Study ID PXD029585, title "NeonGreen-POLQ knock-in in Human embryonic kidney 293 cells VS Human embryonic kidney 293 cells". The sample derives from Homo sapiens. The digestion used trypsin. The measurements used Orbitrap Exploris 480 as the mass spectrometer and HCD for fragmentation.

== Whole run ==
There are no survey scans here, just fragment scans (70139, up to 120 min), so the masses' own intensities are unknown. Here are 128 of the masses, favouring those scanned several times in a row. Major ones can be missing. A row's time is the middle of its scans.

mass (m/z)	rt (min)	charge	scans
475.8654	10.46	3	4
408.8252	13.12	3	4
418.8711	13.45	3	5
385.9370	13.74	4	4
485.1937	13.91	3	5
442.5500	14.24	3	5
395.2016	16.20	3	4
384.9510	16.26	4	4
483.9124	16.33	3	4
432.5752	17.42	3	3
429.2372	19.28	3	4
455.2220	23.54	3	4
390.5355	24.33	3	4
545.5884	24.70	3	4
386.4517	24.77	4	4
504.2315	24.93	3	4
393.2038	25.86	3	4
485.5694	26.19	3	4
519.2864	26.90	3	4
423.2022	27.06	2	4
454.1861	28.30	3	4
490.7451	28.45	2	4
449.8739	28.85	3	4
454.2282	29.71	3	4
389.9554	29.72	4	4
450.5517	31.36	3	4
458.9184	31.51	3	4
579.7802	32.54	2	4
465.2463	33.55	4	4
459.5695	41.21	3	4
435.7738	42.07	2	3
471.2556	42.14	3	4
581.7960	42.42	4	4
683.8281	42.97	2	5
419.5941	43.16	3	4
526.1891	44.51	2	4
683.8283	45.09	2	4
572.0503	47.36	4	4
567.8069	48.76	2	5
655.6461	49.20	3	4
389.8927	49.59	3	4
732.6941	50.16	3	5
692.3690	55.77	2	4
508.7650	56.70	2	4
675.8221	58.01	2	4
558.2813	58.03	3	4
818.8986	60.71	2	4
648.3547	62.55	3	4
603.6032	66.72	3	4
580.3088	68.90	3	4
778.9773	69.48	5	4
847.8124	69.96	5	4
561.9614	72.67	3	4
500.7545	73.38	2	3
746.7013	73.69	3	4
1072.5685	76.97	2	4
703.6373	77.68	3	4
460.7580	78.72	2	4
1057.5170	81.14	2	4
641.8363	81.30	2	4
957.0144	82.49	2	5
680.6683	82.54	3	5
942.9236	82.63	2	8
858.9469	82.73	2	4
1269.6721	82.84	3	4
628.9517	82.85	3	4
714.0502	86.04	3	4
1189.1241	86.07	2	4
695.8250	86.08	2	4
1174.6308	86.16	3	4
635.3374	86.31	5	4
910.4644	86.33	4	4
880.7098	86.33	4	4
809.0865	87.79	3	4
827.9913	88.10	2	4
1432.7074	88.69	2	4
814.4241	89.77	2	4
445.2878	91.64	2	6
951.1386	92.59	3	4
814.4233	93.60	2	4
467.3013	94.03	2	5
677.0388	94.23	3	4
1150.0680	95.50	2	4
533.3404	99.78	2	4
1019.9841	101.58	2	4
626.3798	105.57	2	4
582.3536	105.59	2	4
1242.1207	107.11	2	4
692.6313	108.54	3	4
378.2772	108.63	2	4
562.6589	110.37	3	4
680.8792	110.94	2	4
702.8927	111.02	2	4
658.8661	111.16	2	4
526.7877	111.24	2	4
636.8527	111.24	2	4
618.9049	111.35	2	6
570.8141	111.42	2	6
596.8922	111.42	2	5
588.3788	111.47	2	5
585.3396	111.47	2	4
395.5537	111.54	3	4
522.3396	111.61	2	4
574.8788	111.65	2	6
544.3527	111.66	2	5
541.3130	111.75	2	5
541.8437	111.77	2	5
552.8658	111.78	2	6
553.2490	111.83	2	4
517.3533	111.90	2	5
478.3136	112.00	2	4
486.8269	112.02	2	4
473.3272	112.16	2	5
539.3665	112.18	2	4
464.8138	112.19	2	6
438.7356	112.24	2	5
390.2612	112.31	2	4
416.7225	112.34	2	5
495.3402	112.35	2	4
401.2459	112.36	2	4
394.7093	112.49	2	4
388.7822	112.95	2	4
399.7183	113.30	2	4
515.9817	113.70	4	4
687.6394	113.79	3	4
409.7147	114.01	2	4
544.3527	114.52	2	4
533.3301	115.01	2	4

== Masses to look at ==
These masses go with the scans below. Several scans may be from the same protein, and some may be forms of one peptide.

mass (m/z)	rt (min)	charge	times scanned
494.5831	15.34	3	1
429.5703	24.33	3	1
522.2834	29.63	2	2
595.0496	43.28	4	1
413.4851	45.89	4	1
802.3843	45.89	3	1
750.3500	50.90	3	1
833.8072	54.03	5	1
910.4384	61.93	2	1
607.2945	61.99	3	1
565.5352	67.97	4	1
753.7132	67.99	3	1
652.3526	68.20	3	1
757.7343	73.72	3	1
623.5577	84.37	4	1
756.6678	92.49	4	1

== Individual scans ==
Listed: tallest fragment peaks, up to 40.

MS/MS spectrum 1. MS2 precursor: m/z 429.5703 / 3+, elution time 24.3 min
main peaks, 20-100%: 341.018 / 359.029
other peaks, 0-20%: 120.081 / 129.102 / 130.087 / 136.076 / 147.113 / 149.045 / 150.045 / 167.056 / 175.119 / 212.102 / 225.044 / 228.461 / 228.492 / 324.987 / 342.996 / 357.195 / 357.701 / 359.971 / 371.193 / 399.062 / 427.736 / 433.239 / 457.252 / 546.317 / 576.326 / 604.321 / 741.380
Leading candidate: SRNVFHIASQK, probability 90%
From: Ribosomal biogenesis factor (RBIS, Q8N0T1)
What each peak is:
147.113: y1 +K
433.239: y4 +ASQ
457.252: b4
604.321: b5 +F
741.380: b6 +H
371.193: b6²⁺
427.736: b7²⁺ +I
129.102: y1-H2O
130.087: y1-NH3
576.326: a5
120.081: immonium F

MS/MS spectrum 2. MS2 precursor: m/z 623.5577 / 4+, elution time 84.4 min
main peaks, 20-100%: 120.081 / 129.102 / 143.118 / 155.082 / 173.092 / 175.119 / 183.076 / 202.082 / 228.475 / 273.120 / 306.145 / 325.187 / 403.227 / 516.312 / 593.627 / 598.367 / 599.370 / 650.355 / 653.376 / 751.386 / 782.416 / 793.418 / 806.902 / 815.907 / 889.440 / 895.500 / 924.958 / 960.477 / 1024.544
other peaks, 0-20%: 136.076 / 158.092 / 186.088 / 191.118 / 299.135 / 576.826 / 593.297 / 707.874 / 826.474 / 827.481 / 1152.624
Leading candidate: EAGLSNAAFESDFKEIEHLVER, probability 99%
From: Kinesin-like protein KIF18A (KIF18A, Q8NI77)
What each peak is:
175.119: y1 +R
403.227: y3 +VE
516.312: y4 +L
653.376: y5 +H
782.416: y6 +E
895.500: y7 +I
1024.544: y8 +E
1152.624: y9 +K
576.826: y9²⁺
650.355: y10²⁺ +F
707.874: y11²⁺ +D
751.386: y12²⁺ +S
815.907: y13²⁺ +E
889.440: y14²⁺ +F
593.297: y14³⁺
924.958: y15²⁺ +A
960.477: y16²⁺ +A
158.092: y1-NH3
806.902: y13-H2O²⁺
183.076: b2-H2O
173.092: a2
186.088: int. NA
202.082: int. SN
273.120: int. SNA
120.081: immonium F
593.627: y14³⁺+i

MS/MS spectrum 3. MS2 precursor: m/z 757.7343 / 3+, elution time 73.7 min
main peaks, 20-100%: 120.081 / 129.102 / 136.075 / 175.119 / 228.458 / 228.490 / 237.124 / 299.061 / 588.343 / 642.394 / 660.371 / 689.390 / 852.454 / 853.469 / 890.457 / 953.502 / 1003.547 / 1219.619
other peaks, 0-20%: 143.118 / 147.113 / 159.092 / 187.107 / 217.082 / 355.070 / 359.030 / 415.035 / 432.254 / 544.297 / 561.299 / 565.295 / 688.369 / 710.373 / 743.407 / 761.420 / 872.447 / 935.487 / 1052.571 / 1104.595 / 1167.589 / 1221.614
Leading candidate: KGFVEVTELTDVTYTSNLVR, probability 99%
From: DnaJ homolog subfamily C member 16 (DNAJC16, Q9Y2G8)
What each peak is:
175.119: y1 +R
588.343: y5
689.390: y6 +T
852.454: y7 +Y
953.502: y8 +T
1052.571: y9 +V
1167.589: y10 +D
432.254: b4
561.299: b5 +E
660.371: b6 +V
761.420: b7 +T
890.457: b8 +E
1003.547: b9 +L
1104.595: b10 +T
1219.619: b11 +D
710.373: b13²⁺ +VT
935.487: y8-H2O
743.407: b7-H2O
872.447: b8-H2O
217.082: int. TD
120.081: immonium F
136.075: immonium Y

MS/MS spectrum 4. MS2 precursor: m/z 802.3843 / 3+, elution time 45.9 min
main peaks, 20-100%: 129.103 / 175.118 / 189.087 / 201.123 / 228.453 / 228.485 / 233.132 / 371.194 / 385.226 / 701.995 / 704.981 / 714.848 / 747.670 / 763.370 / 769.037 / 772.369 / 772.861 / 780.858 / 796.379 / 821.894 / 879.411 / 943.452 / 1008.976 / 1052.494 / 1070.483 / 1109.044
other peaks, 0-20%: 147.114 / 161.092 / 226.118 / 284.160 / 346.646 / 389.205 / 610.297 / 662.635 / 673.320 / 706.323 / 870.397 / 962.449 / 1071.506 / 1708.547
Leading candidate: TSLSMKDVDQETGEDLNPNRR, probability 99%
From: ATP-dependent RNA helicase DHX8 (DHX8, Q14562)
What each peak is:
175.118: y1 +R
385.226: y6²⁺
714.848: y12²⁺
772.369: y13²⁺ +D
821.894: y14²⁺ +V
879.411: y15²⁺ +D
943.452: y16²⁺ +K
1008.976: y17²⁺ +M
1052.494: y18²⁺ +S
701.995: y18³⁺
1109.044: y19²⁺ +L
189.087: b2 +TS
389.205: b4 +LS
763.370: b7 +MKD
870.397: y15-H2O²⁺
284.160: b3-H2O
371.194: b4-H2O
161.092: a2
796.379: prec-H2O³⁺
201.123: int. SL

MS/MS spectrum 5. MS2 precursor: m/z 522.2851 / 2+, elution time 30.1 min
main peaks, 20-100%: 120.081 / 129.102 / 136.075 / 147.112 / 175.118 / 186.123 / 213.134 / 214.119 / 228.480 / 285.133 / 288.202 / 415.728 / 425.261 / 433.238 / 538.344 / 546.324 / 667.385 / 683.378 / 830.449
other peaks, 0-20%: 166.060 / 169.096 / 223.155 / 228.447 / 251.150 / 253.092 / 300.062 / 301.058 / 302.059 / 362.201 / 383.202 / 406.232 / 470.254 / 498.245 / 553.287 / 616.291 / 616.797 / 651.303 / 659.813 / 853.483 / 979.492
Relative to scan 1, the neutral mass is about 243.13 Da lighter. The peaks in common include scan 1's y1 and y4. Shifted by that mass: that scan's b4 to 214.119 (b2 here), b6 to 498.245 (b4 here).
Leading candidate: NVFHIASQK, probability 99%
From: Ribosomal biogenesis factor (RBIS, Q8N0T1)
What each peak is:
147.112: y1 +K
362.201: y3 +SQ
433.238: y4 +A
546.324: y5 +I
683.378: y6 +H
830.449: y7 +F
415.728: y7²⁺
214.119: b2 +NV
498.245: b4 +FH
129.102: y1-H2O
186.123: a2
120.081: immonium F
Another precursor seems to contribute: LQEREHSVHDSVELHLR/4 at m/z 521.77, with y1 175.118, y2 288.202, y3 425.261, y4 538.344, y5 667.385, y7 853.483, b8 979.492

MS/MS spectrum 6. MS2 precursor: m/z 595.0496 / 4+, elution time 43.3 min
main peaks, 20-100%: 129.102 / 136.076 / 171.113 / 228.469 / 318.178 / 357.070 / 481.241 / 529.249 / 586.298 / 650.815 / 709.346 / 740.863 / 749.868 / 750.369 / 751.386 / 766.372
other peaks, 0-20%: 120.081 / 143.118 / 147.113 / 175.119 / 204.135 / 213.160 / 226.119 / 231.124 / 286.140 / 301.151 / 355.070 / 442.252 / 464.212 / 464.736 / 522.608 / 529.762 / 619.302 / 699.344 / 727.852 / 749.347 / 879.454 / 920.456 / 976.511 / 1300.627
Leading candidate: DKHVDRPPPEEPTIGDIYNGK, probability 99%
From: ATP-dependent RNA helicase DHX8 (DHX8, Q14562)
What each peak is:
147.113: y1 +K
204.135: y2 +G
318.178: y3 +N
481.241: y4 +Y
709.346: y6 +DI
766.372: y7 +G
879.454: y8 +I
751.386: b6
586.298: b10²⁺
1300.627: b11 +E
650.815: b11²⁺
699.344: b12²⁺ +P
749.868: b13²⁺ +T
129.102: y1-H2O
301.151: y3-NH3
464.212: y4-NH3
749.347: y7-NH3
226.119: b2-H2O
464.736: b8-NH3²⁺
740.863: b13-H2O²⁺
143.118: int. IG-CO
171.113: int. IG
286.140: int. IGD
136.076: immonium Y
750.369: b13²⁺+i

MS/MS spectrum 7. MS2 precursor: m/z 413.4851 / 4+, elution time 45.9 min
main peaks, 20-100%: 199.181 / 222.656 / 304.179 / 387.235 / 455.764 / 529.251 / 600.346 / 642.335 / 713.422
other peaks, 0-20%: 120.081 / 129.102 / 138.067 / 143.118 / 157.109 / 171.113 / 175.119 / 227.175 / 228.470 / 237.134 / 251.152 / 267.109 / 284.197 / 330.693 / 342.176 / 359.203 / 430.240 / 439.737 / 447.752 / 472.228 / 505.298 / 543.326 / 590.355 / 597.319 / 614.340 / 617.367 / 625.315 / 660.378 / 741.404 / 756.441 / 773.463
Leading candidate: RWEGLVHISELRR, probability 99%
From: ATP-dependent RNA helicase DHX8 (DHX8, Q14562)
What each peak is:
175.119: y1 +R
222.656: y3²⁺ +LR
660.378: y5 +SE
330.693: y5²⁺
773.463: y6 +I
387.235: y6²⁺
455.764: y7²⁺ +H
304.179: y7³⁺
505.298: y8²⁺ +V
590.355: y10²⁺ +GL
472.228: b3 +RWE
529.251: b4 +G
642.335: b5 +L
741.404: b6 +V
439.737: b7²⁺ +H
157.109: y1-H2O
756.441: y6-NH3
625.315: b5-NH3
614.340: a5
143.118: int. GL-CO
171.113: int. GL
237.134: int. VH
251.152: int. HI

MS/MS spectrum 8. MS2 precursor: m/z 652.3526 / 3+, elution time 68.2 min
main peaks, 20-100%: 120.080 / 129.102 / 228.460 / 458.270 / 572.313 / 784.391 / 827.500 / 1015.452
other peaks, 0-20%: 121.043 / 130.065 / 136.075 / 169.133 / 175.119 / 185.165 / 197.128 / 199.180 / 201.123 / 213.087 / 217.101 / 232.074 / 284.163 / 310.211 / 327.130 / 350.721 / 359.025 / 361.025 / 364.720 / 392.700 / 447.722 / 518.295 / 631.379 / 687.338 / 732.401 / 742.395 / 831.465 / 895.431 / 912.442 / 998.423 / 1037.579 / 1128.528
Leading candidate: LKELFPVLCQPDNPSVR, probability 98%
From: ATP-dependent RNA helicase DHX8 (DHX8, Q14562)
What each peak is:
175.119: y1 +R
458.270: y4 +PSV
572.313: y5 +N
687.338: y6 +D
784.391: y7 +P
392.700: y7²⁺
912.442: y8 +Q
1015.452: y9 +C
631.379: b5
364.720: b6²⁺ +P
827.500: b7 +V
895.431: y8-NH3
447.722: y8-H2O²⁺
998.423: y9-NH3
169.133: int. PV-CO
197.128: int. PV
213.087: int. PD
217.101: int. LC
232.074: int. CQ
310.211: int. PVL
327.130: int. PDN
518.295: int. KELF
120.080: immonium F

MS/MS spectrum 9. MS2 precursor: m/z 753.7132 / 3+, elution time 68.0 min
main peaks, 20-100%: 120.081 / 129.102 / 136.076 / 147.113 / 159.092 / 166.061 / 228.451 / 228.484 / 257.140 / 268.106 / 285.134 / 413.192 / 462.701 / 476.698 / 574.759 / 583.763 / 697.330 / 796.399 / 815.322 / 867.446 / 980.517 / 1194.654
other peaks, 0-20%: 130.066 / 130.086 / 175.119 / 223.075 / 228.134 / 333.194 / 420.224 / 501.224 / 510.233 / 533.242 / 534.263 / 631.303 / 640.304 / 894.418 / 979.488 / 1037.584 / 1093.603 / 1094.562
Leading candidate: FHQTEGDHLTLLAVYNSWK, probability 99%
From: ATP-dependent RNA helicase DHX8 (DHX8, Q14562)
What each peak is:
147.113: y1 +K
333.194: y2 +W
420.224: y3 +S
534.263: y4 +N
697.330: y5 +Y
796.399: y6 +V
867.446: y7 +A
980.517: y8 +L
1093.603: y9 +L
1194.654: y10 +T
285.134: b2 +FH
413.192: b3 +Q
815.322: b7
476.698: b8²⁺ +H
533.242: b9²⁺ +L
583.763: b10²⁺ +T
640.304: b11²⁺ +L
129.102: y1-H2O
130.086: y1-NH3
979.488: y17-NH3²⁺
574.759: b10-H2O²⁺
631.303: b11-H2O²⁺
257.140: a2
120.081: immonium F
136.076: immonium Y
159.092: immonium W

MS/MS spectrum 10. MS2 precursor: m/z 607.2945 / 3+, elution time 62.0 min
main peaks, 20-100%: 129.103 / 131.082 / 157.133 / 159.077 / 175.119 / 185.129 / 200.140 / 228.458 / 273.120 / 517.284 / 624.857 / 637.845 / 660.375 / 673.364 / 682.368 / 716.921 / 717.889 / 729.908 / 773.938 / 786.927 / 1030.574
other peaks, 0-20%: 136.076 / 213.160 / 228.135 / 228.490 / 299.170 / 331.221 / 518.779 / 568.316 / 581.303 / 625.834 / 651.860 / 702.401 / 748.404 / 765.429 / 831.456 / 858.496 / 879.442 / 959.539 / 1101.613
Leading candidate: NPDGSLSQAAMMQSALAK, probability 60% or anything else, probability 40%
From: ATP-dependent RNA helicase DHX8 (DHX8, Q14562), if the peptide is right
What each peak is:
748.404: y7
879.442: y8 +M
129.103: y1-H2O
200.140: y2-H2O
Another precursor seems to contribute: IAATGVVLDLDK/2 at m/z 607.85, with b2 185.129, y6 702.401, y8 858.496, y9 959.539, y10 1030.574, y11 1101.613

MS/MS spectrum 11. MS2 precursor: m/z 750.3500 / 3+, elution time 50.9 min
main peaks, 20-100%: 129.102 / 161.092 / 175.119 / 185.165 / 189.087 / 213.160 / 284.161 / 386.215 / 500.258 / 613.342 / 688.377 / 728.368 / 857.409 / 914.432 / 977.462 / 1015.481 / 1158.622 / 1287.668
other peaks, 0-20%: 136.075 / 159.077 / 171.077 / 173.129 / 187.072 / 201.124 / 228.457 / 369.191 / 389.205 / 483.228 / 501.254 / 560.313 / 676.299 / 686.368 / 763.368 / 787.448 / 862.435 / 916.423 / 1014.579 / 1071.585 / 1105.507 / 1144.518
Compared with scan 4, this peptide measures about 156.10 Da lighter. The peaks in common include that scan's b2, b4, b7 and y1.
Leading candidate: TSLSMKDVDQETGEDLNPNR, probability 99%
From: ATP-dependent RNA helicase DHX8 (DHX8, Q14562)
What each peak is:
175.119: y1 +R
386.215: y3 +PN
500.258: y4 +N
613.342: y5 +L
728.368: y6 +D
857.409: y7 +E
914.432: y8 +G
1015.481: y9 +T
1144.518: y10 +E
189.087: b2 +TS
389.205: b4 +LS
763.368: b7 +MKD
862.435: b8 +V
977.462: b9 +D
369.191: y3-NH3
483.228: y4-NH3
171.077: b2-H2O
284.161: b3-H2O
161.092: a2
159.077: int. TG
173.129: int. SL-CO
187.072: int. GE
201.124: int. SL

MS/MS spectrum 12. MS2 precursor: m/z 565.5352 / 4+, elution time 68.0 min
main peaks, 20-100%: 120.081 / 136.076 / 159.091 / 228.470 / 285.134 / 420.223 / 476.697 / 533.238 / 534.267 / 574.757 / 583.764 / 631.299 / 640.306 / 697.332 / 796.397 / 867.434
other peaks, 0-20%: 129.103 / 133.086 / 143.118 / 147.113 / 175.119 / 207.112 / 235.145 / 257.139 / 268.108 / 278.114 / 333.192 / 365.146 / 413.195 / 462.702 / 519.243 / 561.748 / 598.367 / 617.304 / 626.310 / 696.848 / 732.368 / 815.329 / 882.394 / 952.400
The same neutral mass as scan 9, in a different charge state and at about the same time. Recurring here: scan 9's b11²⁺, y1, y2, y3, y4, y5, y6 and y7.
Leading candidate: FHQTEGDHLTLLAVYNSWK, probability 99%
From: ATP-dependent RNA helicase DHX8 (DHX8, Q14562)
What each peak is:
147.113: y1 +K
333.192: y2 +W
420.223: y3 +S
534.267: y4 +N
697.332: y5 +Y
796.397: y6 +V
867.434: y7 +A
285.134: b2 +FH
413.195: b3 +Q
815.329: b7
476.697: b8²⁺ +H
533.238: b9²⁺ +L
583.764: b10²⁺ +T
640.306: b11²⁺ +L
696.848: b12²⁺ +L
732.368: b13²⁺ +A
129.103: y1-H2O
574.757: b10-H2O²⁺
631.299: b11-H2O²⁺
257.139: a2
278.114: int. YN
365.146: int. YNS
120.081: immonium F
136.076: immonium Y
159.091: immonium W

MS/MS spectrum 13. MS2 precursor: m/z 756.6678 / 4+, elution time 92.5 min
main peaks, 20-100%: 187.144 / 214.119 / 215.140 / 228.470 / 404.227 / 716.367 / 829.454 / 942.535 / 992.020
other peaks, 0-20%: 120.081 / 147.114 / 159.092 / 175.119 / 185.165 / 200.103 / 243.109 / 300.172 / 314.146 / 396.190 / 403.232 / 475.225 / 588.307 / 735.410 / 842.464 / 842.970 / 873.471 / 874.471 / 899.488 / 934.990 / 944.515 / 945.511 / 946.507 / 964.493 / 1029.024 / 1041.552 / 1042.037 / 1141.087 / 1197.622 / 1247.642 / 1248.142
Leading candidate: TIEDLRNKILTATVDNANVLLQIDNAR, probability 90%
From: Keratin, type I cytoskeletal 14 (KRT14, P02533) (or a close relative), a common contaminant
What each peak is:
175.119: y1 +R
475.225: y4 +DNA
588.307: y5 +I
716.367: y6 +Q
829.454: y7 +L
942.535: y8 +L
215.140: b2 +TI
735.410: b13²⁺
842.464: b15²⁺ +VD
899.488: b16²⁺ +N
934.990: b17²⁺ +A
992.020: b18²⁺ +N
1041.552: b19²⁺ +V
187.144: a2
214.119: int. NV
842.970: b15²⁺+i

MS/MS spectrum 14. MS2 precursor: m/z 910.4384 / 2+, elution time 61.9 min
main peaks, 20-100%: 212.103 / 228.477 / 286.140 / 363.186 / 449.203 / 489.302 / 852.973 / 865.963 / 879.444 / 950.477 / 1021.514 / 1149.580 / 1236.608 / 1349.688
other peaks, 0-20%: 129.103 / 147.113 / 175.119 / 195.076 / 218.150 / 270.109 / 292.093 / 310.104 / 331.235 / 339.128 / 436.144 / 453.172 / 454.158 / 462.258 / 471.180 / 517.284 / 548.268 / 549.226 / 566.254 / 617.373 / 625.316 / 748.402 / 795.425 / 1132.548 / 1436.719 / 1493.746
Leading candidate: NPDGSLSQAAMMQSALAK, probability 99%
From: ATP-dependent RNA helicase DHX8 (DHX8, Q14562)
What each peak is:
147.113: y1 +K
218.150: y2 +A
331.235: y3 +L
489.302: y5 +SA
748.402: y7 +MQ
879.444: y8 +M
950.477: y9 +A
1021.514: y10 +A
1149.580: y11 +Q
1236.608: y12 +S
1349.688: y13 +L
1436.719: y14 +S
1493.746: y15 +G
212.103: b2 +NP
471.180: b5 +DGS
129.103: y1-H2O
1132.548: y11-NH3
195.076: b2-NH3
310.104: b3-NH3
453.172: b5-H2O
454.158: b5-NH3
566.254: b6-H2O
270.109: int. PDG

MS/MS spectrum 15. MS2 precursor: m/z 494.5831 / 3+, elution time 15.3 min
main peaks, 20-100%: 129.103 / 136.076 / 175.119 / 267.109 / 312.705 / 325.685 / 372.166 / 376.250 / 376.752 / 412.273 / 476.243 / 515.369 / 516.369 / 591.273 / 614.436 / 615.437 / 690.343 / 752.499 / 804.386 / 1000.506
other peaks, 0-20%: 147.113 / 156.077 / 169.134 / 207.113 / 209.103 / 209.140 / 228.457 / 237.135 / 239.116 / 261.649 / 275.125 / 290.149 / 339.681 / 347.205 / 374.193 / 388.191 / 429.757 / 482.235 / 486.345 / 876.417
Leading candidate: HESKPVNVDEATR, probability 99%
From: Ribosomal biogenesis factor (RBIS, Q8N0T1)
What each peak is:
175.119: y1 +R
347.205: y3 +AT
476.243: y4 +E
591.273: y5 +D
690.343: y6 +V
804.386: y7 +N
1000.506: y9 +PV
267.109: b2 +HE
482.235: b4 +SK
290.149: b5²⁺ +P
339.681: b6²⁺ +V
388.191: b7-NH3²⁺
239.116: a2

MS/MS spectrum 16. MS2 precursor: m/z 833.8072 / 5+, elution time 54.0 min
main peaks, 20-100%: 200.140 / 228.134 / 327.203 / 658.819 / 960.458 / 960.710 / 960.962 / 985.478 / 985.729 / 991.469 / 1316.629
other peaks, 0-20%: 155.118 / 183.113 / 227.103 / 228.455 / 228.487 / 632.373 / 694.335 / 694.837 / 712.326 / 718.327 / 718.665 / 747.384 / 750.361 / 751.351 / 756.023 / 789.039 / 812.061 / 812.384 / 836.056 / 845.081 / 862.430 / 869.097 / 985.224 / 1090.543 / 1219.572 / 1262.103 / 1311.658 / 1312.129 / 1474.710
Leading candidate: NLVGETNEETSMRNPDRPTHLSLVSAPEVEDDSLERK, probability 90%
From: ATP-dependent RNA helicase DHX8 (DHX8, Q14562)
What each peak is:
632.373: y5
862.430: y7 +DD
991.469: y8 +E
1090.543: y9 +V
1219.572: y10 +E
1316.629: y11 +P
658.819: y11²⁺
694.335: y12²⁺ +A
1474.710: y13 +S
228.134: b2 +NL
327.203: b3 +V
200.140: a2
227.103: int. PE
694.837: y12²⁺+i

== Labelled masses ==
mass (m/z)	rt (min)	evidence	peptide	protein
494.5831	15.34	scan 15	HESKPVNVDEATR	RBIS
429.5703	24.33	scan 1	SRNVFHIASQK	RBIS
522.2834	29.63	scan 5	NVFHIASQK	RBIS
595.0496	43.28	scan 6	DKHVDRPPPEEPTIGDIYNGK	DHX8
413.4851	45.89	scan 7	RWEGLVHISELRR	DHX8
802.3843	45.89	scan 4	TSLSMKDVDQETGEDLNPNRR	DHX8
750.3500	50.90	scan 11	TSLSMKDVDQETGEDLNPNR	DHX8
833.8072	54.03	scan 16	NLVGETNEETSMRNPDRPTHLSLVSAPEVEDDSLERK	DHX8
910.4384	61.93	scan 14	NPDGSLSQAAMMQSALAK	DHX8
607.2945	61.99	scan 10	NPDGSLSQAAMMQSALAK (uncertain)	DHX8, if the peptide is right
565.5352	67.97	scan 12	FHQTEGDHLTLLAVYNSWK	DHX8
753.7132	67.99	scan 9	FHQTEGDHLTLLAVYNSWK	DHX8
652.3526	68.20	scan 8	LKELFPVLCQPDNPSVR	DHX8
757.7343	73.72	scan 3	KGFVEVTELTDVTYTSNLVR	DNAJC16
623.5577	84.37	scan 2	EAGLSNAAFESDFKEIEHLVER	KIF18A
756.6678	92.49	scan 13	TIEDLRNKILTATVDNANVLLQIDNAR	KRT14 (or a close relative), a contaminant

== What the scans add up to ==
- Scans 1, 5 and 15: 3 peptides of Ribosomal biogenesis factor (RBIS, Q8N0T1). These scans cover residues 11-21 and 83-95 of its 100 residues.
- Scans 4, 6, 7, 8, 9, 11, 12, 14 and 16: 8 peptides of ATP-dependent RNA helicase DHX8 (DHX8, Q14562). These scans cover residues 115-131, 251-271, 290-302, 331-351, 353-389, 467-484 and 1035-1053 of its 1220 residues. Scan 10 may belong here too.